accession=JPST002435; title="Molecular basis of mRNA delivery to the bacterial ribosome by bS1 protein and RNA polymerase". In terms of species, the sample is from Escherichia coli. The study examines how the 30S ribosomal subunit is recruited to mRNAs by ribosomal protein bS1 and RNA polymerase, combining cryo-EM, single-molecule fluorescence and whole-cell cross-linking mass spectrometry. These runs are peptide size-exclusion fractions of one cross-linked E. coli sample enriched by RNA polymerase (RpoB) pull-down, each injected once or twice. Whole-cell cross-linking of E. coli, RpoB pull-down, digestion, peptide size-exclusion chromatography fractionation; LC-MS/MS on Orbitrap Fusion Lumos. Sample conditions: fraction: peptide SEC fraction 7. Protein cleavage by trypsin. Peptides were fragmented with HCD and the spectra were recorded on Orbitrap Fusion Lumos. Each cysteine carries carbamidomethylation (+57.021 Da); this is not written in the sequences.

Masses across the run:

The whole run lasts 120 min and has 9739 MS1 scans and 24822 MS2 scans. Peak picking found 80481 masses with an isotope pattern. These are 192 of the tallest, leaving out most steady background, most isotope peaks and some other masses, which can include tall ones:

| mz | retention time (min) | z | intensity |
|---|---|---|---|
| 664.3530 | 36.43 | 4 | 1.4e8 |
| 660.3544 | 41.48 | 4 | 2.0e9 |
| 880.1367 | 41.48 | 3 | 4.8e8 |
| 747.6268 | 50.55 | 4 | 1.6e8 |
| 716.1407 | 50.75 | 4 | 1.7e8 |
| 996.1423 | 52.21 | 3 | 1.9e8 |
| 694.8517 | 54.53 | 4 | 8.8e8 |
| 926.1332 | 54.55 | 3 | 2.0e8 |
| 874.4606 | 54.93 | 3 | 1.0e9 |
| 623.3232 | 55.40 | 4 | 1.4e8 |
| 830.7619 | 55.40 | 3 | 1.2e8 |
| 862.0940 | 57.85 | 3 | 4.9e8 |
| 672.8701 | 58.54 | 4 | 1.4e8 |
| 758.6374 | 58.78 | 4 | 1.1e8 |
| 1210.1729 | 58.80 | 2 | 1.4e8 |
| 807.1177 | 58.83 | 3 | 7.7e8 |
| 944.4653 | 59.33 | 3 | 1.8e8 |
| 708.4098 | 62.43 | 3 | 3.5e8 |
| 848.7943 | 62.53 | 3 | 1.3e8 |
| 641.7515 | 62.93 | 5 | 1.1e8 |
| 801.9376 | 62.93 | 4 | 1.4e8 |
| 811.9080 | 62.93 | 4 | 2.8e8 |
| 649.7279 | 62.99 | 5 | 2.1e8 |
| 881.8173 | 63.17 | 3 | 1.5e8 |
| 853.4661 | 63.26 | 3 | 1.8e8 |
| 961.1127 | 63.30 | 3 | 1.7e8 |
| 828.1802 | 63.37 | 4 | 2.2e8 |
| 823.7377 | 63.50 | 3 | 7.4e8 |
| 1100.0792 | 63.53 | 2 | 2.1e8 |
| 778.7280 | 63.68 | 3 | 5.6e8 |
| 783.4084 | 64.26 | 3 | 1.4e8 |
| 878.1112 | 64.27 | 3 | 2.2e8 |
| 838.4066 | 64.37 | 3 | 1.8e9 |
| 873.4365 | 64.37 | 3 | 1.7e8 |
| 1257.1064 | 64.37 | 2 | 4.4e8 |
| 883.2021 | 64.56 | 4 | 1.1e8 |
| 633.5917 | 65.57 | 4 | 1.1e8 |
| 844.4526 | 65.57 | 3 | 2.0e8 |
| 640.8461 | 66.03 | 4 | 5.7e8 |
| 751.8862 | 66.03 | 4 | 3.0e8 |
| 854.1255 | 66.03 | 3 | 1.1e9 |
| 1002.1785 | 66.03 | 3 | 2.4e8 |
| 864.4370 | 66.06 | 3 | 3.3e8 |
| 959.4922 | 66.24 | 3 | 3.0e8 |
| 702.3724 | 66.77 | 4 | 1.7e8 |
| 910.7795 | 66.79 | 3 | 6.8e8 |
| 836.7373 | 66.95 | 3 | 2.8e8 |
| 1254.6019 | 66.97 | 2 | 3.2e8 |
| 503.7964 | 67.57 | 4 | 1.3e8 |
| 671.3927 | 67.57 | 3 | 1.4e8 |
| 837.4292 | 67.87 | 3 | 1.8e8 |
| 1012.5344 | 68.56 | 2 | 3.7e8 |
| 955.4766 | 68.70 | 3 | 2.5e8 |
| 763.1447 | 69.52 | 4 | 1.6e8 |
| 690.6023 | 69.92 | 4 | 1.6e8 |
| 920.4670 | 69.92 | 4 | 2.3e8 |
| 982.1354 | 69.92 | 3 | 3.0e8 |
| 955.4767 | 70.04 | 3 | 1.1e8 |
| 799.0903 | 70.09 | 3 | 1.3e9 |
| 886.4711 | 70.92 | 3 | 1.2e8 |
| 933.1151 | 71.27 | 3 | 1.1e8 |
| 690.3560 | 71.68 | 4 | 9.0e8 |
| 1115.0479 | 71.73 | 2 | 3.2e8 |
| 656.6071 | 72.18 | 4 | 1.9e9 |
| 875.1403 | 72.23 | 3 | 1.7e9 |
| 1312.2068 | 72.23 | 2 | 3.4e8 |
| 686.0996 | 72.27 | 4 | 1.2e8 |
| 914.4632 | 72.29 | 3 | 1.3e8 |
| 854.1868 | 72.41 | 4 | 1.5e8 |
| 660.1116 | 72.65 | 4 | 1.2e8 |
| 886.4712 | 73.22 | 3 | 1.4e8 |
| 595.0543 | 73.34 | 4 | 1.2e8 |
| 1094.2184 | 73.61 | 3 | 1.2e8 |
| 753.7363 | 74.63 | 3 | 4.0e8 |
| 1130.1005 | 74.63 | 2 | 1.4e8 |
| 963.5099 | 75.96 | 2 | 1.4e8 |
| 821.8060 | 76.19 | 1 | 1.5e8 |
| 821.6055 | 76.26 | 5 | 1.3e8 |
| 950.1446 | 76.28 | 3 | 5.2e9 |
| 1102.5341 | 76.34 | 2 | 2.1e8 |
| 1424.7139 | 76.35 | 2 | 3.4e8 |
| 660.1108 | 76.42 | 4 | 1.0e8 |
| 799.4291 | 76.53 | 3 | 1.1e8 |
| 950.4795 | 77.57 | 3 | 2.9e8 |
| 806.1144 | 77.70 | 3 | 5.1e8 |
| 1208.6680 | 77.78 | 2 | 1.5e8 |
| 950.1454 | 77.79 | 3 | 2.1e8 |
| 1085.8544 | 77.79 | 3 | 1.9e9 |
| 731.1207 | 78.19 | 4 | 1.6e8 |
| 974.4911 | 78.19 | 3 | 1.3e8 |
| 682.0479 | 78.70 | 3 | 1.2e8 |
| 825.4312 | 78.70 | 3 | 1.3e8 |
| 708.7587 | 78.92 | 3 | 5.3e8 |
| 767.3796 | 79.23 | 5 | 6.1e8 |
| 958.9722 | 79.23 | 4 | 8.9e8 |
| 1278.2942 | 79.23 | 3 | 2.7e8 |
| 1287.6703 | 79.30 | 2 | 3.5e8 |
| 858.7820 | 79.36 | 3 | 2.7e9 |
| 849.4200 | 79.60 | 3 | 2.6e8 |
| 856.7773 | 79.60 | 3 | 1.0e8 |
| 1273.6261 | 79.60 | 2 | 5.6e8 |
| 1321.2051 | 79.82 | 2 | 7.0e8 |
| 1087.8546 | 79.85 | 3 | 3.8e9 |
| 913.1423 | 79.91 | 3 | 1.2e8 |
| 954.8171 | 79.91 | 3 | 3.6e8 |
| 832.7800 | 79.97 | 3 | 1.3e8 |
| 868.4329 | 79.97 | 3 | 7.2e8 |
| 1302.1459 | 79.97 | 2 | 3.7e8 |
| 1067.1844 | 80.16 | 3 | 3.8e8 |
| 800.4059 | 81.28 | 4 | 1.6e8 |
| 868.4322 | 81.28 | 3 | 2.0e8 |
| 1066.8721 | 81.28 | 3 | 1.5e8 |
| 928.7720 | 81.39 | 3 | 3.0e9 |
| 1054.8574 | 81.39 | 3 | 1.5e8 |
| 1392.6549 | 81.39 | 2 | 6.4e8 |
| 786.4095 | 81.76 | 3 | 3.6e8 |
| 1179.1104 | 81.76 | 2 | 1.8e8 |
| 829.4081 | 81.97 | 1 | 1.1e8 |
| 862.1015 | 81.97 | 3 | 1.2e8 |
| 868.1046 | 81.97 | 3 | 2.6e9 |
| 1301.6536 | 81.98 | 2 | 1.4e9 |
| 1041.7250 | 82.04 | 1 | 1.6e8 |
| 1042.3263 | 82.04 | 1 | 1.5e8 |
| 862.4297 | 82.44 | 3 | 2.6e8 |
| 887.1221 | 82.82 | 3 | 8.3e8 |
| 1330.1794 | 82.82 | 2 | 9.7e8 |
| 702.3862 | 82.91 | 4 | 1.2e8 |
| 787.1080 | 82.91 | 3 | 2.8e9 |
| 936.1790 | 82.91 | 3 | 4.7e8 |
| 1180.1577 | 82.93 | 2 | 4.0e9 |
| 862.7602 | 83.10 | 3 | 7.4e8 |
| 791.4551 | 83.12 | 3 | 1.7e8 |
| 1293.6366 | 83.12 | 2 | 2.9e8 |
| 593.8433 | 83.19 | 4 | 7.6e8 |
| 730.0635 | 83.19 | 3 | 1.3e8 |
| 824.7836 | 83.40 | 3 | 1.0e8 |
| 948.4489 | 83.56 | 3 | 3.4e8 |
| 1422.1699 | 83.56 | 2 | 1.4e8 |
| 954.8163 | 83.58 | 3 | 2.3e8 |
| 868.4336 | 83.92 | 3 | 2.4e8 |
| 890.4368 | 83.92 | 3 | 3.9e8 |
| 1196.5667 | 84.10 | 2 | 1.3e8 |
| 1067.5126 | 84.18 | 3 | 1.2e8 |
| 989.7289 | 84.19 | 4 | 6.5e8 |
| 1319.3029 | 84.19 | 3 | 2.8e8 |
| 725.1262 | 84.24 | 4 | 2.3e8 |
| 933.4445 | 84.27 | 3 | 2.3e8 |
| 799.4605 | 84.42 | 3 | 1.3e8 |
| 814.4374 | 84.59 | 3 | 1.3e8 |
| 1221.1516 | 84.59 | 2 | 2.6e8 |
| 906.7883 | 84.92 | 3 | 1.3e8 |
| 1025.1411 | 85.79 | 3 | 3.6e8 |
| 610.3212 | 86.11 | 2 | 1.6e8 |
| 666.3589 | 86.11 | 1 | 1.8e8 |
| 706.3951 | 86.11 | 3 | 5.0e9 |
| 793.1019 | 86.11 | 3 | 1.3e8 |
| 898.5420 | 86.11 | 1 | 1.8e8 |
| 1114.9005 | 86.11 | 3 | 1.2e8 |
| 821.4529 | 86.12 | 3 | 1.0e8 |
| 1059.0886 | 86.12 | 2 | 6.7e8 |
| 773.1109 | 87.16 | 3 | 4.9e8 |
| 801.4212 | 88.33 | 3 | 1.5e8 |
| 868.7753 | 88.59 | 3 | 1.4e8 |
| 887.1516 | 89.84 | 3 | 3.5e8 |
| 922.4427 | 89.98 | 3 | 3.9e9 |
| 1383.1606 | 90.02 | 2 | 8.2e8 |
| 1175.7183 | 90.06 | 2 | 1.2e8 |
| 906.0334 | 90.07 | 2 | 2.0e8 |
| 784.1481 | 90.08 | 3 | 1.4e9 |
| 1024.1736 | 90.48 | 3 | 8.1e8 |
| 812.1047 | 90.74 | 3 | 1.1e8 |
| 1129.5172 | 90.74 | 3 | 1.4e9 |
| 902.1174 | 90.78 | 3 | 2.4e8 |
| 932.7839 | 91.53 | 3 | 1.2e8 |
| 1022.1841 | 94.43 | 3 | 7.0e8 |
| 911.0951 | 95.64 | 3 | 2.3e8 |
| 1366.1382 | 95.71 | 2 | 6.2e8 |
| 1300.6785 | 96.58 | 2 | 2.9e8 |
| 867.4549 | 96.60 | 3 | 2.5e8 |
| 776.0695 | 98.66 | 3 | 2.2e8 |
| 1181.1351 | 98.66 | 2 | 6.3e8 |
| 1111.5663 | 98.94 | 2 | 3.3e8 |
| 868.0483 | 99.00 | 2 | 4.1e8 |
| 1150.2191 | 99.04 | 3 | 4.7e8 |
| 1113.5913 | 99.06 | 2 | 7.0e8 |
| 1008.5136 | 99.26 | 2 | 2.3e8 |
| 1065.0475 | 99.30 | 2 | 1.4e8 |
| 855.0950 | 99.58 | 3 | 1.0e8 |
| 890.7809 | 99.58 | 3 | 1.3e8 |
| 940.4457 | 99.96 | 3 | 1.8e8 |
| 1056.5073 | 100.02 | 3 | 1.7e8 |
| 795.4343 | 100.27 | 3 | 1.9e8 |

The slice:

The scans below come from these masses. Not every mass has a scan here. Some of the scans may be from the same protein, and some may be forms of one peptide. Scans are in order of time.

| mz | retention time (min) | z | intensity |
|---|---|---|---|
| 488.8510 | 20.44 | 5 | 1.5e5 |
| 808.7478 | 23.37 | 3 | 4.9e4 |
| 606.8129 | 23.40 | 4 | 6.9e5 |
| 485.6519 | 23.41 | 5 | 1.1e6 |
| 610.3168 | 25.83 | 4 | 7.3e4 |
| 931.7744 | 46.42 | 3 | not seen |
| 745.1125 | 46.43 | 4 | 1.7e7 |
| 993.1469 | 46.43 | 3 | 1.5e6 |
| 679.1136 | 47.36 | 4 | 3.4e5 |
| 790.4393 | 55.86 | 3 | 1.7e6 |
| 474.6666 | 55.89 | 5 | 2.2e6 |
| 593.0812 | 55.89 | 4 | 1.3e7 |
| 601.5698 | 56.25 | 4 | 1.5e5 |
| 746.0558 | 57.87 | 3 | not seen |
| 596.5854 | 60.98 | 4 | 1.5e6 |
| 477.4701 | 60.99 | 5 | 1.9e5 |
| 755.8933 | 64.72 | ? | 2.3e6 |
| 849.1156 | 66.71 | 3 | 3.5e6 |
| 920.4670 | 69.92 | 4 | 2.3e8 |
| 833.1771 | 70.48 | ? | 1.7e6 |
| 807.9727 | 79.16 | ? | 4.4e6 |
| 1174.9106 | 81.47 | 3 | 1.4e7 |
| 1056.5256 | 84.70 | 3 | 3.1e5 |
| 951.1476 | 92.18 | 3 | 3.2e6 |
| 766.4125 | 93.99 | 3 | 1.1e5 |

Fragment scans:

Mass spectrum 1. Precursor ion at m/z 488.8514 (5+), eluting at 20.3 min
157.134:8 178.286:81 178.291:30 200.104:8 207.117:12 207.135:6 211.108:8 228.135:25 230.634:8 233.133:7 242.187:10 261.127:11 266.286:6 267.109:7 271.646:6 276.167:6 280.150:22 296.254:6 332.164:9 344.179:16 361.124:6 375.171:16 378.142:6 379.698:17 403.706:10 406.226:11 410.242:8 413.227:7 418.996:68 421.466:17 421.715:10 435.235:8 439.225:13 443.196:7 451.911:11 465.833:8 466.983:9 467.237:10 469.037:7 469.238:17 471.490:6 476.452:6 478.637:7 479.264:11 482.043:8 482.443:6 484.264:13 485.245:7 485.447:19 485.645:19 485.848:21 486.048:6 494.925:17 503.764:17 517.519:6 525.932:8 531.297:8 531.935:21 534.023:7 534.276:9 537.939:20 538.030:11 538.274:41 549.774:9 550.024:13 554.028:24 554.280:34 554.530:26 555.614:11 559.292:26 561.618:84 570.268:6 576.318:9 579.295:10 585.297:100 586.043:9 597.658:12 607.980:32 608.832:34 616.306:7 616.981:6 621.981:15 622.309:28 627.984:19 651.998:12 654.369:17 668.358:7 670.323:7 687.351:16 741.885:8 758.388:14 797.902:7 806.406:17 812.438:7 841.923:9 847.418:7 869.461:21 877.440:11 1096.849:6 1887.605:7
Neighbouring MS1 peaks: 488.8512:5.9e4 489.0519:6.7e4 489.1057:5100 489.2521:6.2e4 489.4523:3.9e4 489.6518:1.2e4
Labelled peaks: y3^2+ at 207.12 | b2-NH3 at 211.11 | b2 at 228.14 | y2 at 276.17 | M[Oxidation]LA internal at 332.16 | b3 at 375.17 | y12^3+ at 406.23 | y3 at 413.23 | y9^2+ at 435.24 | y13^3+ at 451.91 | y4-NH3 at 467.24 | y22^5+ at 469.04 | y22^5+ iso1 at 469.24 | y4 at 484.26 | parent-H2O^5+ at 485.25 | parent-NH3^5+ at 485.45 | parent-NH3^5+ iso1 at 485.65 | parent-NH3^5+ iso2 at 485.85 | parent-NH3^5+ iso3 at 486.05 | y14^3+ at 494.93 | y10^2+ at 503.76 | a5 at 531.30 | y15^3+ at 537.94 | b5 at 559.29 | y16^3+ at 561.62 | y17^3+ at 585.30 | y12^2+ at 608.83 | y18^3+ at 627.98 | y6 at 654.37 | y13-H2O^2+ at 668.36 | b6-NH3 at 670.32 | b6 at 687.35 | y14^2+ at 741.89 | b7 at 758.39 | y15^2+ at 806.41 | y8 at 812.44 | y16^2+ at 841.92 | y9 at 869.46 | y17^2+ at 877.44
Best candidate: VQM[Oxidation]LAQAAEEHPLHGGTGIAHTR 0.99

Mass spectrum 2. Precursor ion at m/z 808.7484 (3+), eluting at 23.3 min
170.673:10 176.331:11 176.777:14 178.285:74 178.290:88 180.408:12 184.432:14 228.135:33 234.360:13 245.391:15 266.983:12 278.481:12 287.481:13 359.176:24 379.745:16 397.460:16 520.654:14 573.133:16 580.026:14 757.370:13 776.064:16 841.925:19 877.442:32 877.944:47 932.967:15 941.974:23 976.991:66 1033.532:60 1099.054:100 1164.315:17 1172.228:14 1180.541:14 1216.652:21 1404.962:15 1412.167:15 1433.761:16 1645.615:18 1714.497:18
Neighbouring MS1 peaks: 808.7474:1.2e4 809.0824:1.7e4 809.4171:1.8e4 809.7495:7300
Relative to scan 1, this peptide measures about 16.00 Da lighter. The peaks in common include scan 1's b2, y16^2+ and y17^2+. Shifted by that mass: scan 1's b3 to 359.18.
Labelled peaks: b2 at 228.14 | b3 at 359.18 | y16^2+ at 841.93 | y17^2+ at 877.44 | y17^2+ iso1 at 877.94 | y18-NH3^2+ at 932.97 | y19^2+ at 976.99 | y20^2+ at 1033.53 | y21^2+ at 1099.05 | y12 at 1216.65
Best candidate: VQMLAQAAEEHPLHGGTGIAHTR 0.90

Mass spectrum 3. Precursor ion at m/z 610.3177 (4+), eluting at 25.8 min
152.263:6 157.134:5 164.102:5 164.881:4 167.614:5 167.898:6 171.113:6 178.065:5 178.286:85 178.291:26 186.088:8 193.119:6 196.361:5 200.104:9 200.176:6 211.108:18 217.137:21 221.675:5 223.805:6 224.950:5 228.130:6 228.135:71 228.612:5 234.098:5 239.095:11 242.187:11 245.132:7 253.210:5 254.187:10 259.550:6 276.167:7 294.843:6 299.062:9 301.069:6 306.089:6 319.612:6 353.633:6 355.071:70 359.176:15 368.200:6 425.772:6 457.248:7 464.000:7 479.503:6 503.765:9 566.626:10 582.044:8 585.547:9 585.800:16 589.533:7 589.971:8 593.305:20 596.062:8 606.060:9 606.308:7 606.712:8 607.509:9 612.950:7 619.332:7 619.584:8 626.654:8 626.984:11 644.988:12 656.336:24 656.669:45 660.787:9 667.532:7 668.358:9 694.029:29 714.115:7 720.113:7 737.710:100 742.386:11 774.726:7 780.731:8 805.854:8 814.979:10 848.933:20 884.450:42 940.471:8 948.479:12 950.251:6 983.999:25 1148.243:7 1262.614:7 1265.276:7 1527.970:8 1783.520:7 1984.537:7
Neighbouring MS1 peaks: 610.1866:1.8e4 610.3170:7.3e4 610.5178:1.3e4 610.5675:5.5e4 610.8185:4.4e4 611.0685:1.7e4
Labelled peaks: b2-NH3 at 211.11 | b2 at 228.14 | y2 at 276.17 | b3 at 359.18 | y10^2+ at 503.77 | y22^4+ at 585.55 | y22^4+ iso1 at 585.80 | y17^3+ at 589.97 | parent-NH3^4+ at 606.06 | parent-NH3^4+ iso1 at 606.31 | y19^3+ at 656.34 | y19^3+ iso1 at 656.67 | y13-H2O^2+ at 668.36 | y20^3+ at 694.03 | y21^3+ at 737.71 | y16^2+ at 848.93 | y17^2+ at 884.45 | y18^2+ at 948.48 | y19^2+ at 984.00
Best candidate: VQMLAQAAE[Methyl]EHPLHGGTGIAHTR 0.20 or VQMLAQAAEE[Methyl]HPLHGGTGIAHTR 0.20
The peaks do not settle the modification site.

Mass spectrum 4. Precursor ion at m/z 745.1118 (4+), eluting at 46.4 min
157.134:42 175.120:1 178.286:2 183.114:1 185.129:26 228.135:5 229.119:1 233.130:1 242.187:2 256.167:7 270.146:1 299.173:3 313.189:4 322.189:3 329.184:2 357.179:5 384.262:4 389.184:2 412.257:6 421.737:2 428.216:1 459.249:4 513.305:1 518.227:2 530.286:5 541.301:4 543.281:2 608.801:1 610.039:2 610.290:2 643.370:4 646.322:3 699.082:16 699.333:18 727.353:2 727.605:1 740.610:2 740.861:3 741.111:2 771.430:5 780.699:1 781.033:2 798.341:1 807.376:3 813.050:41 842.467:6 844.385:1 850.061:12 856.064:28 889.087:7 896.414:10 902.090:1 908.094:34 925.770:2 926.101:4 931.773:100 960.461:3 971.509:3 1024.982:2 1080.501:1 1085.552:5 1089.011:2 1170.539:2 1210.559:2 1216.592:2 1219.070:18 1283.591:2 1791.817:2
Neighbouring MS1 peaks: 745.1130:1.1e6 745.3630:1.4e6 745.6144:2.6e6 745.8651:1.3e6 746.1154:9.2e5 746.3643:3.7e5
Labelled peaks: a2 at 157.13 | y1 at 175.12 | b2 at 185.13 | AGV internal at 228.14 | VE internal at 229.12 | b3 at 256.17 | b4 at 313.19 | y2 at 322.19 | AGVE internal at 357.18 | a5 at 384.26 | PYQ internal at 389.18 | b5 at 412.26 | y7^2+ at 421.74 | y3 at 459.25 | a6 at 513.31 | EPYQ internal at 518.23 | y4 at 530.29 | b6 at 541.30 | y9^2+ at 543.28 | y10^2+ at 608.80 | y5 at 643.37 | PYQEK internal at 646.32 | y24^4+ at 699.08 | y24^4+ iso1 at 699.33 | y25^4+ at 727.35 | y25^4+ iso1 at 727.61 | parent-H2O^4+ at 740.61 | parent-NH3^4+ at 740.86 | parent-NH3^4+ iso1 at 741.11 | y6 at 771.43 | y19^3+ at 780.70 | y19^3+ iso1 at 781.03 | y20^3+ at 813.05 | y7 at 842.47 | y21^3+ at 856.06 | y22^3+ at 889.09 | y15^2+ at 896.41 | y23^3+ at 908.09 | y24^3+ at 931.77 | y16^2+ at 960.46 | y8 at 971.51 | y17^2+ at 1024.98 | y18-NH3^2+ at 1080.50 | y9 at 1085.55 | y18^2+ at 1089.01 | y19^2+ at 1170.54 | y20-NH3^2+ at 1210.56 | y10 at 1216.59 | y20^2+ at 1219.07 | y21^2+ at 1283.59 | y15 at 1791.82
Best candidate: AIAGVEPYQEKPGEEYMNEAQLAHFR 0.99

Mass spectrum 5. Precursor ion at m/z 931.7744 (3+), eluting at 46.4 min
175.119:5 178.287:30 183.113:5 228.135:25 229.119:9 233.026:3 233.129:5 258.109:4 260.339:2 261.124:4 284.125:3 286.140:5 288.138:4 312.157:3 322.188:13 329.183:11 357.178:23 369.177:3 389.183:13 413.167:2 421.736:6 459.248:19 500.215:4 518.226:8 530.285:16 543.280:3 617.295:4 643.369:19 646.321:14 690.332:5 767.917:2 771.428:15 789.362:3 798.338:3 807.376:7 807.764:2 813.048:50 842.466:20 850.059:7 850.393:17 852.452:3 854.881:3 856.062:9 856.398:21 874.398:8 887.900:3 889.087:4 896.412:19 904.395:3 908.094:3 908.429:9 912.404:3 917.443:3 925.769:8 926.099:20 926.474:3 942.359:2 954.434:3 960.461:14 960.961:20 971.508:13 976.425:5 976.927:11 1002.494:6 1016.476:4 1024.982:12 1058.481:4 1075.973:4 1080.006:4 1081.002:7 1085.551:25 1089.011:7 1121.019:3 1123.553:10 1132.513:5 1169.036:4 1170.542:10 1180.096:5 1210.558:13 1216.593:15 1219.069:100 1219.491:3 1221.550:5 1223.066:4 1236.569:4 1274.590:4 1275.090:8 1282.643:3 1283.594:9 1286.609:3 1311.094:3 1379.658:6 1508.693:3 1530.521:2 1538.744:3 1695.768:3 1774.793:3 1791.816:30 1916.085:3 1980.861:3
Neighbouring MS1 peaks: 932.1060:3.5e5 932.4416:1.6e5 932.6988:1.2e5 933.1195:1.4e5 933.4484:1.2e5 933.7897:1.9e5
Compared with scan 4, this peptide measures about 184.12 Da lighter. Shared peaks include that scan's y17^2+, y18^2+, y19^2+, y20^2+, y21^2+, y21^3+, y22^3+ and y23^3+. Moved by the same mass: that scan's b5 to 228.14 (b3 here), b6 to 357.18 (b4 here).
Labelled peaks: y1 at 175.12 | b3 at 228.14 | VE internal at 229.12 | PY-CO internal at 233.13 | QE internal at 258.11 | PY internal at 261.12 | PGE internal at 284.13 | GVE internal at 286.14 | y2 at 322.19 | a4 at 329.18 | b4 at 357.18 | PYQ internal at 389.18 | PGEE internal at 413.17 | y7^2+ at 421.74 | y3 at 459.25 | EPYQ internal at 518.23 | y4 at 530.29 | y9^2+ at 543.28 | b6 at 617.30 | y5 at 643.37 | PYQEK internal at 646.32 | y11^2+ at 690.33 | y6 at 771.43 | b14^2+ at 789.36 | y7 at 842.47 | b15^2+ at 854.88 | y21^3+ at 856.06 | y21^3+ iso1 at 856.40 | b8 at 874.40 | y15-NH3^2+ at 887.90 | y22^3+ at 889.09 | y15^2+ at 896.41 | y23^3+ at 908.09 | y23^3+ iso1 at 908.43 | parent-H2O^3+ at 925.77 | parent-NH3^3+ at 926.10 | y16^2+ at 960.46 | y16^2+ iso1 at 960.96 | y8 at 971.51 | b17^2+ at 976.43 | b17^2+ iso1 at 976.93 | b9 at 1002.49 | y17-NH3^2+ at 1016.48 | y17^2+ at 1024.98 | b19^2+ at 1075.97 | y18-H2O^2+ at 1080.01 | y9 at 1085.55 | y18^2+ at 1089.01 | b20^2+ at 1132.51 | y19^2+ at 1170.54 | y20-NH3^2+ at 1210.56 | y10 at 1216.59 | y20^2+ at 1219.07 | b22^2+ at 1236.57 | y21-H2O^2+ at 1274.59 | y21-H2O^2+ iso1 at 1275.09 | y21^2+ at 1283.59 | y11 at 1379.66 | y12 at 1508.69 | y15-NH3 at 1774.79 | y15 at 1791.82
Best candidate: AGVEPYQEKPGEEYMNEAQLAHFR 0.99

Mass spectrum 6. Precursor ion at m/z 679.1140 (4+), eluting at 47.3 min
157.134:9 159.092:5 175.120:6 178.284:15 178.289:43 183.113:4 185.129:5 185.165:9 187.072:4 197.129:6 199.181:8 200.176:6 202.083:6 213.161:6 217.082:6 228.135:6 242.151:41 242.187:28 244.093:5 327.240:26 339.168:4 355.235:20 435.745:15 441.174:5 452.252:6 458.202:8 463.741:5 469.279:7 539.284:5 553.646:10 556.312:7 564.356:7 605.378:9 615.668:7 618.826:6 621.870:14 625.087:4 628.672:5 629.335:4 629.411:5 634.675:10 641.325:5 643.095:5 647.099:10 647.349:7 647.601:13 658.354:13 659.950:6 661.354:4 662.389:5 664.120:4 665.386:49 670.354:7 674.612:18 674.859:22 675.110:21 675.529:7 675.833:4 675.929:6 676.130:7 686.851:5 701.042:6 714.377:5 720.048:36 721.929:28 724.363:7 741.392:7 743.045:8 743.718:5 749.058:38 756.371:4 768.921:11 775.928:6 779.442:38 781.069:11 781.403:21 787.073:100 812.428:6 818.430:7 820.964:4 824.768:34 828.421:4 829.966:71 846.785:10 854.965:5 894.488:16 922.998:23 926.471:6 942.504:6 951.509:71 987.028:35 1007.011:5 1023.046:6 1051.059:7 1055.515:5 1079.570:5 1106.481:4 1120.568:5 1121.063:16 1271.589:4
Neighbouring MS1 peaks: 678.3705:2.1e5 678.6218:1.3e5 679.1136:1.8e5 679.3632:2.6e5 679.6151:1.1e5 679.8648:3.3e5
Labelled peaks: y1 at 175.12 | VI-CO internal at 185.17 | GE internal at 187.07 | NS internal at 202.08 | VI internal at 213.16 | TD internal at 217.08 | IN internal at 228.14 | b3 at 242.15 | GGE internal at 244.09 | a4 at 327.24 | b4 at 355.24 | b5-NH3 at 452.25 | b5 at 469.28 | b6-NH3 at 539.28 | y15^3+ at 553.65 | b6 at 556.31 | y10^2+ at 564.36 | y17^3+ at 615.67 | y25^4+ at 618.83 | y11^2+ at 621.87 | y5 at 629.41 | y18^3+ at 634.68 | y26^4+ at 647.10 | y26^4+ iso1 at 647.35 | y26^4+ iso2 at 647.60 | y19^3+ at 658.35 | y27^4+ at 661.35 | y12^2+ at 665.39 | b8 at 670.35 | parent-H2O^4+ at 674.61 | parent-NH3^4+ at 674.86 | parent-NH3^4+ iso1 at 675.11 | y21^3+ at 701.04 | y22^3+ at 720.05 | y13^2+ at 721.93 | b9-NH3 at 724.36 | b9 at 741.39 | y23^3+ at 749.06 | y14^2+ at 779.44 | y24^3+ at 787.07 | b10 at 812.43 | y15-H2O^2+ at 820.96 | y25^3+ at 824.77 | y15^2+ at 829.97 | y16^2+ at 894.49 | y17^2+ at 923.00 | b12 at 926.47 | y18-H2O^2+ at 942.50 | y18^2+ at 951.51 | y19^2+ at 987.03 | y21^2+ at 1051.06 | b13 at 1055.52 | y22^2+ at 1079.57 | b15 at 1271.59
Best candidate: AGLINSGGAAGGETDLSDAVRTAVINKR 0.99

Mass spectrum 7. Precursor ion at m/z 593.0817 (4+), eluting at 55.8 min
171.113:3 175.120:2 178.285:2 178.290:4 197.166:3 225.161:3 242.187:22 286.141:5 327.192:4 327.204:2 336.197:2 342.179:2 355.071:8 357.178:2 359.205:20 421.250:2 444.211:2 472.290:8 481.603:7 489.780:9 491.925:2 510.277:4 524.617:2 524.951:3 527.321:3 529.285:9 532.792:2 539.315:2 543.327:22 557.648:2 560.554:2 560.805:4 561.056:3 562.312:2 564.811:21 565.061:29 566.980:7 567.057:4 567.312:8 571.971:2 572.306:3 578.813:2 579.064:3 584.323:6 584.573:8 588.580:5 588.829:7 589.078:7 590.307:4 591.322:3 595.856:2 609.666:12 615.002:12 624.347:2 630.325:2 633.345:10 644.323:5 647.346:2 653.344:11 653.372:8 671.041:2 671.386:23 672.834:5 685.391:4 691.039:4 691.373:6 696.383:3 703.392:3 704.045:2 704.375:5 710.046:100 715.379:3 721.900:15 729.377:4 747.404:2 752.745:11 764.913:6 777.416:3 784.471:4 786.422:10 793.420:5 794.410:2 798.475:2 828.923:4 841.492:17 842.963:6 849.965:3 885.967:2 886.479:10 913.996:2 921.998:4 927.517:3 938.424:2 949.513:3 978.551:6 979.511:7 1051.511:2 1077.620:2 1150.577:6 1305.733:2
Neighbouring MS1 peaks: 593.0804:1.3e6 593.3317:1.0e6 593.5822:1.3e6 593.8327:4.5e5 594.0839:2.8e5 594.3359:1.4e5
Labelled peaks: GL internal at 171.11 | y1 at 175.12 | b2-NH3 at 225.16 | b2 at 242.19 | GLD internal at 286.14 | y6-H2O^2+ at 327.19 | y6^2+ at 336.20 | y3-NH3 at 342.18 | GLDA internal at 357.18 | y3 at 359.21 | y8^2+ at 421.25 | y4 at 472.29 | y13^3+ at 481.60 | y9^2+ at 489.78 | b14^3+ at 510.28 | y14^3+ at 524.62 | y14^3+ iso1 at 524.95 | b5 at 527.32 | b15^3+ at 529.29 | b10^2+ at 532.79 | y10^2+ at 539.32 | y5 at 543.33 | y15^3+ at 562.31 | y21^4+ at 564.81 | y21^4+ iso1 at 565.06 | b16^3+ at 566.98 | b16^3+ iso1 at 567.31 | parent-H2O^4+ at 588.58 | parent-NH3^4+ at 588.83 | parent-NH3^4+ iso1 at 589.08 | b11^2+ at 590.31 | y16^3+ at 591.32 | y11^2+ at 595.86 | b17^3+ at 609.67 | y17^3+ at 615.00 | b18^3+ at 633.35 | y18^3+ at 653.34 | y12^2+ at 653.37 | b19^3+ at 671.04 | y6 at 671.39 | b7 at 685.39 | y19^3+ at 691.04 | y19^3+ iso1 at 691.37 | b13^2+ at 696.38 | b20^3+ at 703.39 | y20^3+ at 710.05 | y13^2+ at 721.90 | y21^3+ at 752.75 | b14^2+ at 764.91 | y14-H2O^2+ at 777.42 | y7 at 784.47 | y14^2+ at 786.42 | b15^2+ at 793.42 | b8 at 798.48 | y8 at 841.49 | y15^2+ at 842.96 | b16^2+ at 849.97 | y16^2+ at 886.48 | b17^2+ at 914.00 | y17^2+ at 922.00 | b9 at 927.52 | b18^2+ at 949.51 | y9 at 978.55 | y18^2+ at 979.51 | y10 at 1077.62 | y12 at 1305.73
Best candidate: LKGLDASIEHDIVHGLQALPSR 0.99

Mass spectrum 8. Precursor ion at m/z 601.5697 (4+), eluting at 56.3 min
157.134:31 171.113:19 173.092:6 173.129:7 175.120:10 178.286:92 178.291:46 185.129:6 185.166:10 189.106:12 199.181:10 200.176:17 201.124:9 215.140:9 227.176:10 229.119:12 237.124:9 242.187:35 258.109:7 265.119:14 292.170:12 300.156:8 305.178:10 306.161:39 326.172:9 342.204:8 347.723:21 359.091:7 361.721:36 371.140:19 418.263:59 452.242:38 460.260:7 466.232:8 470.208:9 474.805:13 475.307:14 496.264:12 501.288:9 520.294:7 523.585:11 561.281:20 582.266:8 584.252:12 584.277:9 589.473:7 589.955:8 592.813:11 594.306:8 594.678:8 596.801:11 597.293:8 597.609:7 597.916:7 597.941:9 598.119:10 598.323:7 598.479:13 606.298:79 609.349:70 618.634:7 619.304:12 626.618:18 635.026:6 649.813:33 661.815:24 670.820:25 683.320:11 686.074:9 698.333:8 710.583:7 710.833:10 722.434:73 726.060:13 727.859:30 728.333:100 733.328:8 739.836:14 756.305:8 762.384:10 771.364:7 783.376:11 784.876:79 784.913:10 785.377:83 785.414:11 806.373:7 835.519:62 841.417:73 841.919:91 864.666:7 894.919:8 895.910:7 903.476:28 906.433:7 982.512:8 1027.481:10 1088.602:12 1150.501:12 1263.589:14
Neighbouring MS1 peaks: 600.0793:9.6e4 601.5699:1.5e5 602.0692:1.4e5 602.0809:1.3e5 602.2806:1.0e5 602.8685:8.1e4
Labelled peaks: y1 at 175.12 | LL-CO internal at 199.18 | LD-CO internal at 201.12 | LL internal at 227.18 | LD internal at 229.12 | b5^2+ at 305.18 | y2 at 306.16 | LLD internal at 342.20 | b6^2+ at 361.72 | b7^2+ at 418.26 | b8^2+ at 474.81 | b8^2+ iso1 at 475.31 | b4 at 496.26 | y13^3+ at 523.59 | y14^3+ at 561.28 | y10-H2O^2+ at 597.29 | y10^2+ at 606.30 | b5 at 609.35 | y11-H2O^2+ at 661.82 | y11^2+ at 670.82 | b6 at 722.43 | y12^2+ at 728.33 | y6 at 762.38 | y13^2+ at 784.88 | y13^2+ iso1 at 785.38 | b7 at 835.52 | y14^2+ at 841.42 | y14^2+ iso1 at 841.92
Best candidate: QRPNLLLLDEPTNHLDLDMR 0.99

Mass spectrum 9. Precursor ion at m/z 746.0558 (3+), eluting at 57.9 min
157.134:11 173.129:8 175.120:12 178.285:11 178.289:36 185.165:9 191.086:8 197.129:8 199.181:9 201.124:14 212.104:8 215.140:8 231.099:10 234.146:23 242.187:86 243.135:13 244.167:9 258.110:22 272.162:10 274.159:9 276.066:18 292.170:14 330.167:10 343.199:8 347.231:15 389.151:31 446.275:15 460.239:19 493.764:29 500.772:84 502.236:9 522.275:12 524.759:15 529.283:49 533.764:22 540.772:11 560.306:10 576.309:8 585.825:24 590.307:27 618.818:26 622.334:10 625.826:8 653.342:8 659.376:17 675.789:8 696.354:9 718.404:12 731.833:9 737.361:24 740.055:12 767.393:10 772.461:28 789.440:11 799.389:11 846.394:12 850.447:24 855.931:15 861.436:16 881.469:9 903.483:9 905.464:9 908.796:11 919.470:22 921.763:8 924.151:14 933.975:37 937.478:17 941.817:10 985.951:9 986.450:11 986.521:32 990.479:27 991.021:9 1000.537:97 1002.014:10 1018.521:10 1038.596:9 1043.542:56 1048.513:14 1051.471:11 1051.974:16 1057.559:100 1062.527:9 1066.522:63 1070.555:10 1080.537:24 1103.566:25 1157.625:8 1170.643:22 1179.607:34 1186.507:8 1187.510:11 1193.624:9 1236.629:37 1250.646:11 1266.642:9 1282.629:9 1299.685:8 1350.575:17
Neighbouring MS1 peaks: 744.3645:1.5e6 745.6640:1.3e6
Labelled peaks: a2 at 173.13 | b2 at 201.12 | PN internal at 212.10 | EL-CO internal at 215.14 | y2 at 234.15 | EL internal at 243.14 | LSE internal at 330.17 | y3 at 347.23 | b9-H2O^2+ at 460.24 | y9^2+ at 500.77 | b10-H2O^2+ at 524.76 | y10^2+ at 529.28 | b10^2+ at 533.76 | y11^2+ at 585.83 | b11^2+ at 590.31 | b12^2+ at 618.82 | b6 at 622.33 | y6 at 718.40 | b7 at 737.36 | parent-H2O^3+ at 740.06 | y7 at 789.44 | b8 at 850.45 | y8 at 903.48 | b9-H2O at 919.47 | b9 at 937.48 | y9 at 1000.54 | b19^2+ at 1002.01 | y19^2+ at 1018.52 | b10-H2O at 1048.51 | y10 at 1057.56 | b10 at 1066.52 | y11 at 1170.64 | b11 at 1179.61 | b12 at 1236.63 | y12 at 1299.69
Best candidate: ISHGQVDLSELGPNADE[Methyl]LLSK 0.60 or ISHGQVDLSELGPNAD[Methyl]ELLSK 0.25
The peaks do not settle the modification site.

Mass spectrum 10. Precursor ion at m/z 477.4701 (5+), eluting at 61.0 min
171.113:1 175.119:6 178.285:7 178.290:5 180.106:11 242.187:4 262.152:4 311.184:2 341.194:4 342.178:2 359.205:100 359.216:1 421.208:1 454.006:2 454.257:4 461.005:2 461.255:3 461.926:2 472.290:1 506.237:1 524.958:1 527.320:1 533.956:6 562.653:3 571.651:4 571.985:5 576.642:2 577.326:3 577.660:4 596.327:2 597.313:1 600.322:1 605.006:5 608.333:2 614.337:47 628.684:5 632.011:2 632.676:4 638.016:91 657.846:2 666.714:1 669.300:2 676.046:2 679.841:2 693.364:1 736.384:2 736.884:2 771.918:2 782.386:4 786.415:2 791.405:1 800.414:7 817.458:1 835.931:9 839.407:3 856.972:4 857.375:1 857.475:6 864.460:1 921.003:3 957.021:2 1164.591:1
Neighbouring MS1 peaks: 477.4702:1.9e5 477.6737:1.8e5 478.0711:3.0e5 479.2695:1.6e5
Relative to scan 7, this peptide measures about 14.02 Da heavier. Shared peaks include that scan's b2, b5, y1, y3 and y4. Shifted by that mass, divided by the ion's charge: scan 7's b11^2+ to 597.31, b14^2+ to 771.92, b15^3+ to 533.96, b16^2+ to 856.97, b16^3+ to 571.65.
Labelled peaks: GL internal at 171.11 | y1 at 175.12 | y3^2+ at 180.11 | b2 at 242.19 | y2 at 262.15 | y3-H2O at 341.19 | y3-NH3 at 342.18 | y3 at 359.21 | y4 at 472.29 | b5 at 527.32 | b15^3+ at 533.96 | b16^3+ at 571.65 | b16^3+ iso1 at 571.99 | b11^2+ at 597.31 | b17^3+ at 614.34 | b18^3+ at 638.02 | b14^2+ at 771.92 | b16^2+ at 856.97 | b16^2+ iso1 at 857.48 | b17^2+ at 921.00
Best candidate: LKGLDASIE[Methyl]HDIVHGLQALPSR 0.50 or LKGLDASIEHD[Methyl]IVHGLQALPSR 0.20
The peaks do not settle the modification site.

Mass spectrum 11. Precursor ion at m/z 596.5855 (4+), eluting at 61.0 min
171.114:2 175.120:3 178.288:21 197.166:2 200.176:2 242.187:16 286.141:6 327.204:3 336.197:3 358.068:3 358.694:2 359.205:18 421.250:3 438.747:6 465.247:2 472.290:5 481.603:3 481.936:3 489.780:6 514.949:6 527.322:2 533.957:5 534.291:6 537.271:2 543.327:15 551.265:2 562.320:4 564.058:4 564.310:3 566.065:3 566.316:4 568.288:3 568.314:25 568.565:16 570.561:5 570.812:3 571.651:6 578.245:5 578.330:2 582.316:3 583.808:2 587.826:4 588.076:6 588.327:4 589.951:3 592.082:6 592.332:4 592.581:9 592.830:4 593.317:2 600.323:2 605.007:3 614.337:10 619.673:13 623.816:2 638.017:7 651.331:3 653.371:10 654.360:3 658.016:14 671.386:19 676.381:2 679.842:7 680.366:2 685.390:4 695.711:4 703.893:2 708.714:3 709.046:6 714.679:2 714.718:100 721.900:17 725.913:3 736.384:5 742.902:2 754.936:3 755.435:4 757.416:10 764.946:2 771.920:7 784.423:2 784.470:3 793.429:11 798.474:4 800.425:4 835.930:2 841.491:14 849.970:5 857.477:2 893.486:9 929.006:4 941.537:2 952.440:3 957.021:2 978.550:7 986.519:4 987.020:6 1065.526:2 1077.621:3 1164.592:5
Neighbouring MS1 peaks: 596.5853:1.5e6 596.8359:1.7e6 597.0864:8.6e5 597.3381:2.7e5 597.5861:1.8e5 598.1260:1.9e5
Against scan 7, this peptide measures about 14.02 Da heavier. The peaks in common include scan 7's y8, y8^2+, y9, y9^2+, y10, y12^2+, y13^2+ and y13^3+. Moved by the same mass, divided by the ion's charge: that scan's b9 to 941.54, b14^2+ to 771.92, b14^3+ to 514.95, b15^2+ to 800.43, b15^3+ to 533.96.
Labelled peaks: GL internal at 171.11 | y1 at 175.12 | b2 at 242.19 | GLD internal at 286.14 | y6^2+ at 336.20 | y3 at 359.21 | y8^2+ at 421.25 | HDIV internal at 465.25 | y4 at 472.29 | y13^3+ at 481.60 | y13^3+ iso1 at 481.94 | y9^2+ at 489.78 | b14^3+ at 514.95 | b5 at 527.32 | b15^3+ at 533.96 | b15^3+ iso1 at 534.29 | y5 at 543.33 | y21^4+ at 568.31 | y21^4+ iso1 at 568.57 | b16^3+ at 571.65 | parent-H2O^4+ at 592.08 | parent-NH3^4+ at 592.33 | parent-NH3^4+ iso1 at 592.58 | parent-NH3^4+ iso2 at 592.83 | b17^3+ at 614.34 | y17^3+ at 619.67 | b18^3+ at 638.02 | y12^2+ at 653.37 | y6-NH3 at 654.36 | y18^3+ at 658.02 | y6 at 671.39 | b7 at 685.39 | y19^3+ at 695.71 | y20^3+ at 714.72 | y13^2+ at 721.90 | y21^3+ at 757.42 | b14^2+ at 771.92 | y14-H2O^2+ at 784.42 | y7 at 784.47 | y14^2+ at 793.43 | b8 at 798.47 | b15^2+ at 800.43 | y8 at 841.49 | y15^2+ at 849.97 | y16^2+ at 893.49 | y17^2+ at 929.01 | b9 at 941.54 | y9 at 978.55 | y18^2+ at 986.52 | y18^2+ iso1 at 987.02 | y10 at 1077.62
Best candidate: LKGLDASIE[Methyl]HDIVHGLQALPSR 0.90

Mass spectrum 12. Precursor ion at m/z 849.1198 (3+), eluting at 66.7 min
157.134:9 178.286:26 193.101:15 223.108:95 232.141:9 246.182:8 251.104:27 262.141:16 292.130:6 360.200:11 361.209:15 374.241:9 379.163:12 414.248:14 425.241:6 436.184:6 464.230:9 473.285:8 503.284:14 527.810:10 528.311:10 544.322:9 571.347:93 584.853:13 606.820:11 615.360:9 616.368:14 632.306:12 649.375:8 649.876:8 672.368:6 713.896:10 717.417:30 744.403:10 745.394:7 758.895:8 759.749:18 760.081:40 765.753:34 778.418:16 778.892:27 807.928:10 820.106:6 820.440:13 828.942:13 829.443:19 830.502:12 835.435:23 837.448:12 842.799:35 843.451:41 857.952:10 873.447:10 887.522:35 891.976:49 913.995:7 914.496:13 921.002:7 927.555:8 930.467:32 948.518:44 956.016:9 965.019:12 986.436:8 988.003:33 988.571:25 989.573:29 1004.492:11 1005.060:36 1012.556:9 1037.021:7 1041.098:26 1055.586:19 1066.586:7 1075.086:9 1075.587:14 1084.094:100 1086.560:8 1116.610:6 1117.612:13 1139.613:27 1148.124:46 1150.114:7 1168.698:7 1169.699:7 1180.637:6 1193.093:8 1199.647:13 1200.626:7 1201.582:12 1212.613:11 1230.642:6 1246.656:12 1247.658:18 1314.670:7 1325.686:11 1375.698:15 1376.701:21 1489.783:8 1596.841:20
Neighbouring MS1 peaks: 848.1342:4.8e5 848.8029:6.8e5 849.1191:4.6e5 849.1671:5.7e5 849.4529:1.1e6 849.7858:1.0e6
Labelled peaks: a2 at 223.11 | b2 at 251.10 | y2 at 262.14 | YQ internal at 292.13 | y3 at 361.21 | b3 at 379.16 | DPIV internal at 425.24 | b4 at 436.18 | y5 at 571.35 | b6-H2O at 632.31 | b7-H2O at 745.39 | y20^3+ at 765.75 | y13^2+ at 778.89 | y21^3+ at 820.11 | y21^3+ iso1 at 820.44 | y14^2+ at 835.44 | y15^2+ at 891.98 | y16^2+ at 948.52 | b17^2+ at 988.00 | b9 at 989.57 | y17^2+ at 1005.06 | y18^2+ at 1055.59 | y19-H2O^2+ at 1075.09 | y19-NH3^2+ at 1075.59 | y19^2+ at 1084.09 | y20-NH3^2+ at 1139.61 | y20^2+ at 1148.12 | y10-H2O at 1199.65 | y10-NH3 at 1200.63 | y11-H2O at 1314.67
Best candidate: SYQGTLILISHDRDFLDPIVDK 0.99

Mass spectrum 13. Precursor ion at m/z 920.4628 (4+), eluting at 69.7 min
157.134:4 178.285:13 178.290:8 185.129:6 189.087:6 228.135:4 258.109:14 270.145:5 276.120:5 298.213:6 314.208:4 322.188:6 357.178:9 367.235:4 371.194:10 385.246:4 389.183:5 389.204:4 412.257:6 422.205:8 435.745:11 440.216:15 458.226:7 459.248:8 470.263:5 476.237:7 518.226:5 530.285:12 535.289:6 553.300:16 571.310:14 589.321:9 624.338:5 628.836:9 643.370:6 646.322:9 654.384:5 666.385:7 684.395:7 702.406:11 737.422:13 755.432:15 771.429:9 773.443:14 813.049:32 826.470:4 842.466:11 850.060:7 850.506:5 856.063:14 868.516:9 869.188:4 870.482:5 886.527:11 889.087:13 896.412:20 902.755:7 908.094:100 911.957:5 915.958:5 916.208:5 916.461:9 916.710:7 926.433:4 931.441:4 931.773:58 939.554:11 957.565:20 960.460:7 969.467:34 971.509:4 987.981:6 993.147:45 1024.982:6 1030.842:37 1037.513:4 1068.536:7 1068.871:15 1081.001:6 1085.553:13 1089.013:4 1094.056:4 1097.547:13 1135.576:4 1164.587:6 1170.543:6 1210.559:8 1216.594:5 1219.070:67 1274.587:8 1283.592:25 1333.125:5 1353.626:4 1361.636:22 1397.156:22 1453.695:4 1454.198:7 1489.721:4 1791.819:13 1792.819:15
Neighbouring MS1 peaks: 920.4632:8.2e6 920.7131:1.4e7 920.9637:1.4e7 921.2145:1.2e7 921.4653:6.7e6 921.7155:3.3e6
Compared with scan 4, this peptide measures about 701.40 Da heavier. Shared peaks include that scan's y19^2+, y20^2+, y20^3+, y21^2+, y21^3+, y22^3+, y23^3+ and y24^3+. Shifted by that mass: that scan's b2 to 886.53 (b9 here), b3 to 957.57 (b10 here).
Labelled peaks: LA-CO internal at 157.13 | LA internal at 185.13 | b2 at 189.09 | AGV internal at 228.14 | b3-H2O at 258.11 | b3 at 276.12 | ILA internal at 298.21 | LSI internal at 314.21 | y2 at 322.19 | AGVE internal at 357.18 | b4-H2O at 371.19 | SILA internal at 385.25 | PYQ internal at 389.18 | b4 at 389.20 | b5-H2O at 458.23 | y3 at 459.25 | b5 at 476.24 | EPYQ internal at 518.23 | y4 at 530.29 | b6-H2O at 571.31 | b6 at 589.32 | y5 at 643.37 | PYQEK internal at 646.32 | b7-H2O at 684.40 | b7 at 702.41 | b8-H2O at 755.43 | y6 at 771.43 | b8 at 773.44 | y20^3+ at 813.05 | y7 at 842.47 | y21^3+ at 856.06 | b9-H2O at 868.52 | b9 at 886.53 | y22^3+ at 889.09 | y15^2+ at 896.41 | y23^3+ at 908.09 | parent-H2O^4+ at 915.96 | parent-NH3^4+ at 916.21 | parent-NH3^4+ iso1 at 916.46 | parent-NH3^4+ iso2 at 916.71 | y24^3+ at 931.77 | b10-H2O at 939.55 | b10 at 957.57 | y16^2+ at 960.46 | y25^3+ at 969.47 | y8 at 971.51 | y26^3+ at 993.15 | y17^2+ at 1024.98 | y27^3+ at 1030.84 | y28^3+ at 1068.54 | y28^3+ iso1 at 1068.87 | y9 at 1085.55 | y18^2+ at 1089.01 | y29^3+ at 1097.55 | y19^2+ at 1170.54 | y20-NH3^2+ at 1210.56 | y10 at 1216.59 | y20^2+ at 1219.07 | y21-H2O^2+ at 1274.59 | y21^2+ at 1283.59 | y22^2+ at 1333.13 | y23^2+ at 1361.64 | y24^2+ at 1397.16 | y25^2+ at 1453.70 | y25^2+ iso1 at 1454.20 | y15 at 1791.82 | y15 iso1 at 1792.82
Best candidate: TSSLSILAIAGVEPYQEKPGEEYMNEAQLAHFR 0.99

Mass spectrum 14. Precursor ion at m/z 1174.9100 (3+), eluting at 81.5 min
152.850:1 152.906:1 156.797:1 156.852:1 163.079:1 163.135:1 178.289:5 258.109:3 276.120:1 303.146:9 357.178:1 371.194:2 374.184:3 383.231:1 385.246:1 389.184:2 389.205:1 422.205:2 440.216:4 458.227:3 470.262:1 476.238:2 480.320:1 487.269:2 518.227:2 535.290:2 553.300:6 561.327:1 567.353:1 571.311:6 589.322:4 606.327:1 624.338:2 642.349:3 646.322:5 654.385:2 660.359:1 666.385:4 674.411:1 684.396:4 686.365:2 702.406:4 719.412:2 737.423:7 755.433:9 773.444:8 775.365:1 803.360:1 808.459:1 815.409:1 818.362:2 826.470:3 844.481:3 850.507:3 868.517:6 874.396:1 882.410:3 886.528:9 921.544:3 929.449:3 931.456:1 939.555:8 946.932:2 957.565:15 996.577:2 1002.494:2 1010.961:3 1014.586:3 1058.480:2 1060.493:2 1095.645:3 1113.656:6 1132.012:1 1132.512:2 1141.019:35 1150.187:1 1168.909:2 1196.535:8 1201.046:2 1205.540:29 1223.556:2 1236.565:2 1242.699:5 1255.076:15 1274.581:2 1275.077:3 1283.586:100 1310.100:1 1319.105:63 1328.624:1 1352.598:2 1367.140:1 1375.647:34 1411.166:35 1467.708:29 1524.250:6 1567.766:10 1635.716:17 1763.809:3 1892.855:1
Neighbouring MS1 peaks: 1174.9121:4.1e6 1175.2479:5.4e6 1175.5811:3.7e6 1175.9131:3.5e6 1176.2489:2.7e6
Compared with scan 13, the neutral mass is about 156.11 Da lighter. The peaks in common include that scan's b3, b4, b5, b6, b7, b8, b9 and b10. Moved by the same mass: scan 13's y5 to 487.27 (y4 here), y7 to 686.37 (y6 here), y8 to 815.41 (y7 here), y9 to 929.45 (y8 here), y10 to 1060.49 (y9 here).
Labelled peaks: b3-H2O at 258.11 | b3 at 276.12 | y2 at 303.15 | AGVE internal at 357.18 | b4-H2O at 371.19 | y3 at 374.18 | SILA internal at 385.25 | PYQ internal at 389.18 | b4 at 389.21 | b5-H2O at 458.23 | b5 at 476.24 | y4 at 487.27 | EPYQ internal at 518.23 | a6 at 561.33 | b6-H2O at 571.31 | b6 at 589.32 | PYQEK internal at 646.32 | a7 at 674.41 | b7-H2O at 684.40 | y6 at 686.37 | b7 at 702.41 | b8-H2O at 755.43 | b8 at 773.44 | y7 at 815.41 | y14^2+ at 818.36 | b9-H2O at 868.52 | y15^2+ at 882.41 | b9 at 886.53 | y8 at 929.45 | b10-H2O at 939.56 | y16^2+ at 946.93 | b10 at 957.57 | b11-H2O at 996.58 | y17^2+ at 1010.96 | b11 at 1014.59 | y9 at 1060.49 | b12-H2O at 1095.65 | b12 at 1113.66 | y19-H2O^2+ at 1132.01 | y19-NH3^2+ at 1132.51 | y19^2+ at 1141.02 | parent-H2O^3+ at 1168.91 | y20-H2O^2+ at 1196.54 | y20^2+ at 1205.54 | y10 at 1223.56 | b13 at 1242.70 | y21^2+ at 1255.08 | y22-H2O^2+ at 1274.58 | y22-NH3^2+ at 1275.08 | y22^2+ at 1283.59 | y23-H2O^2+ at 1310.10 | y23^2+ at 1319.11 | y11 at 1352.60 | y24-NH3^2+ at 1367.14 | y24^2+ at 1375.65 | y25^2+ at 1411.17 | y26^2+ at 1467.71 | y27^2+ at 1524.25 | y28^2+ at 1567.77 | y14 at 1635.72 | y15 at 1763.81 | y16 at 1892.86
Best candidate: TSSLSILAIAGVEPYQEKPGEEYMNEAQLAHF 0.99

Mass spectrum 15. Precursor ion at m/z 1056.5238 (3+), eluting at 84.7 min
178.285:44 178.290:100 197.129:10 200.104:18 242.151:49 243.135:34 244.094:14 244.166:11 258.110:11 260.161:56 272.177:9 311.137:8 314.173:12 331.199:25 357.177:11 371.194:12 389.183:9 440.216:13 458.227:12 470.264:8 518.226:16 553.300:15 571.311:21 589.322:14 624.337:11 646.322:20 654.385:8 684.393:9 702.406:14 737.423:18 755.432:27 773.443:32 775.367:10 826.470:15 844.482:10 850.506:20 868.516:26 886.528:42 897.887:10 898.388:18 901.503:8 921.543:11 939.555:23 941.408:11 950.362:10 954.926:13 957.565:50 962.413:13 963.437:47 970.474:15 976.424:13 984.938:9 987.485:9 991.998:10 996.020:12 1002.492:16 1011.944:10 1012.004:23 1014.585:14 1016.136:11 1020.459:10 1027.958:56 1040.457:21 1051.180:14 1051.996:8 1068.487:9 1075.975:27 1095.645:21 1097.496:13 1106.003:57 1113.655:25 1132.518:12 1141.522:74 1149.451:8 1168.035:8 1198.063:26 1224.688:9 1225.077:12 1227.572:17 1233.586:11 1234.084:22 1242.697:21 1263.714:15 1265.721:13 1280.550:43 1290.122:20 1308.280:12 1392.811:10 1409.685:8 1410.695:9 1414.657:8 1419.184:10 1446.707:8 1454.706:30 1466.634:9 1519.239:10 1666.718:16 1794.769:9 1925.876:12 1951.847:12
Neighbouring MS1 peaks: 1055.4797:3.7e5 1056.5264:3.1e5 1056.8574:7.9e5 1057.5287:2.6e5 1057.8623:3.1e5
Relative to scan 14, the neutral mass is about 355.16 Da lighter. The peaks in common include that scan's b6, b7, b8, b9, b10, b11, b12 and b13. Moved by the same mass, divided by the ion's charge: scan 14's y6 to 331.20 (y3 here), y14 to 1280.55 (y11 here), y19^2+ to 963.44 (y16^2+ here), y20^2+ to 1027.96 (y17^2+ here), y22^2+ to 1106.00 (y19^2+ here).
Labelled peaks: AQ internal at 200.10 | y2-H2O at 242.15 | y2-NH3 at 243.14 | NE internal at 244.09 | b3-H2O at 258.11 | y2 at 260.16 | y3-NH3 at 314.17 | y3 at 331.20 | AGVE internal at 357.18 | b4-H2O at 371.19 | PYQ internal at 389.18 | b5-H2O at 458.23 | EPYQ internal at 518.23 | b6-H2O at 571.31 | b6 at 589.32 | PYQEK internal at 646.32 | b7-H2O at 684.39 | b7 at 702.41 | b8-H2O at 755.43 | b8 at 773.44 | b9-H2O at 868.52 | b9 at 886.53 | b10-H2O at 939.56 | y16-NH3^2+ at 954.93 | b10 at 957.57 | y16^2+ at 963.44 | b11 at 1014.59 | y17^2+ at 1027.96 | y18-H2O^2+ at 1068.49 | b12-H2O at 1095.65 | y19-NH3^2+ at 1097.50 | y19^2+ at 1106.00 | b12 at 1113.66 | y20-H2O^2+ at 1132.52 | y20^2+ at 1141.52 | y21^2+ at 1198.06 | b13-H2O at 1224.69 | y22-NH3^2+ at 1225.08 | y22^2+ at 1233.59 | y22^2+ iso1 at 1234.08 | b13 at 1242.70 | y11 at 1280.55 | y23^2+ at 1290.12 | b26^2+ at 1419.18 | b27^2+ at 1454.71 | y16 at 1925.88
Best candidate: TSSLSILAIAGVEPYQEKPGEEYMNEAQL 0.90

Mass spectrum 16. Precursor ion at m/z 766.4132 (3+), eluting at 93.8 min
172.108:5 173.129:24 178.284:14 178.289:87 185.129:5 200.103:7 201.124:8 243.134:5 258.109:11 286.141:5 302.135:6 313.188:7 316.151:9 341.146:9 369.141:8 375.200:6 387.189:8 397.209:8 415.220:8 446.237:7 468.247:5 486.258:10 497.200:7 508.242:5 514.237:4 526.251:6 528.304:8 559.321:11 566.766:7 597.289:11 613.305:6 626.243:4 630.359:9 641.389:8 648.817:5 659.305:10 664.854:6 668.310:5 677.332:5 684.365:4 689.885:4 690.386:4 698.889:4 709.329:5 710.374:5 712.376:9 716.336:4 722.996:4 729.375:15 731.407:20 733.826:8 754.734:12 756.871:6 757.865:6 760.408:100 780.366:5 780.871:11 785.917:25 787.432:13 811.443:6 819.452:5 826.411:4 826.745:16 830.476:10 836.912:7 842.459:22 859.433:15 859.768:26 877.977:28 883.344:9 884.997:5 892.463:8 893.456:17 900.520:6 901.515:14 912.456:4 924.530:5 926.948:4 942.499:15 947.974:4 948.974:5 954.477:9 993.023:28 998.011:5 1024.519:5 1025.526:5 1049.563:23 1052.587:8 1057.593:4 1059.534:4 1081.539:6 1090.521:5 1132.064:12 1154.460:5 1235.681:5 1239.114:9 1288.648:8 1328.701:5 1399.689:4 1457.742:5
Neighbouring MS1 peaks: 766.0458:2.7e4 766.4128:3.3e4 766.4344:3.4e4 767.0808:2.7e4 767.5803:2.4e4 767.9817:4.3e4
Labelled peaks: a2 at 172.11 | b2 at 200.10 | EGA internal at 258.11 | TEA internal at 302.14 | b3 at 313.19 | b4-NH3 at 397.21 | ALTE internal at 415.22 | y4 at 514.24 | b5-NH3 at 526.25 | b6-NH3 at 597.29 | y5 at 613.31 | y12^2+ at 664.85 | b7-NH3 at 710.37 | y6 at 712.38 | y13^2+ at 729.38 | parent-H2O^3+ at 760.41 | y14^2+ at 785.92 | y7 at 811.44 | y15^2+ at 842.46 | y16^2+ at 877.98 | y8 at 924.53 | y17^2+ at 942.50 | y18^2+ at 993.02 | y19^2+ at 1049.56 | y10 at 1052.59 | y12 at 1328.70 | y13 at 1457.74
Best candidate: QALTEALIEFEGALVVVSHDR 0.99

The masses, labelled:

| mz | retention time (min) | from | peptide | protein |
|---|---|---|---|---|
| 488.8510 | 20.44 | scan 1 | VQM[Oxidation]LAQAAEEHPLHGGTGIAHTR | glmS |
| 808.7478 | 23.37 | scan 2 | VQMLAQAAEEHPLHGGTGIAHTR | glmS |
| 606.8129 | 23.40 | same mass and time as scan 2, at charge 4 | VQMLAQAAEEHPLHGGTGIAHTR | glmS |
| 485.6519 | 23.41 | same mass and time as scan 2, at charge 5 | VQMLAQAAEEHPLHGGTGIAHTR | glmS |
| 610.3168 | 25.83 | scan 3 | VQMLAQAAE[Methyl]EHPLHGGTGIAHTR (only a guess) | glmS, if the peptide is right |
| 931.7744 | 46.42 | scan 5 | AGVEPYQEKPGEEYMNEAQLAHFR | dksA |
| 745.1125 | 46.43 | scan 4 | AIAGVEPYQEKPGEEYMNEAQLAHFR | dksA |
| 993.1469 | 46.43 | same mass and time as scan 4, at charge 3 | AIAGVEPYQEKPGEEYMNEAQLAHFR | dksA |
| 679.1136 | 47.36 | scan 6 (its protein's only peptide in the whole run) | AGLINSGGAAGGETDLSDAVRTAVINKR | fbaB (rests on one peptide) |
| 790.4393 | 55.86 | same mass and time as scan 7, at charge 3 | LKGLDASIEHDIVHGLQALPSR | glmS |
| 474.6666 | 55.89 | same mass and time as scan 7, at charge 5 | LKGLDASIEHDIVHGLQALPSR | glmS |
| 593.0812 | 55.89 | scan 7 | LKGLDASIEHDIVHGLQALPSR | glmS |
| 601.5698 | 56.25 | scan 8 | QRPNLLLLDEPTNHLDLDMR | yheS |
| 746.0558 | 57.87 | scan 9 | ISHGQVDLSELGPNADE[Methyl]LLSK (site uncertain) | glmS |
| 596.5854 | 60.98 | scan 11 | LKGLDASIE[Methyl]HDIVHGLQALPSR | glmS |
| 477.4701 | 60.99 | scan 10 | LKGLDASIE[Methyl]HDIVHGLQALPSR (uncertain) | glmS, if the peptide is right |
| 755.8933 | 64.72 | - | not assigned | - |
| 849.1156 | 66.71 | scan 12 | SYQGTLILISHDRDFLDPIVDK | yheS |
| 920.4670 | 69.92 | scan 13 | TSSLSILAIAGVEPYQEKPGEEYMNEAQLAHFR | dksA |
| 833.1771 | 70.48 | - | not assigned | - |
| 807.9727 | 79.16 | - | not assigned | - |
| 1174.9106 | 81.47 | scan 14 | TSSLSILAIAGVEPYQEKPGEEYMNEAQLAHF | dksA |
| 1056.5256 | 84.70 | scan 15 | TSSLSILAIAGVEPYQEKPGEEYMNEAQL | dksA |
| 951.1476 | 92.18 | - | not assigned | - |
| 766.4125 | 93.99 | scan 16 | QALTEALIEFEGALVVVSHDR | yheS |

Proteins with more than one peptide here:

- Scans 1, 2, 7, 9 and 11: 3 peptides of Glutamine--fructose-6-phosphate aminotransferase [isomerizing] (glmS, Q8XEG2). These scans cover residues 52-74, 272-292 and 423-444 of its 609 residues. Scans 3 and 10 may belong here too.
- Scans 4, 5, 13, 14 and 15: 5 peptides of RNA polymerase-binding transcription factor DksA (dksA, P0ABS3). These scans cover residues 9-41 of its 151 residues.
- Scans 8, 12 and 16: 3 peptides of Probable ATP-binding protein YheS (yheS, P63390). These scans cover residues 194-215 and 447-487 of its 637 residues.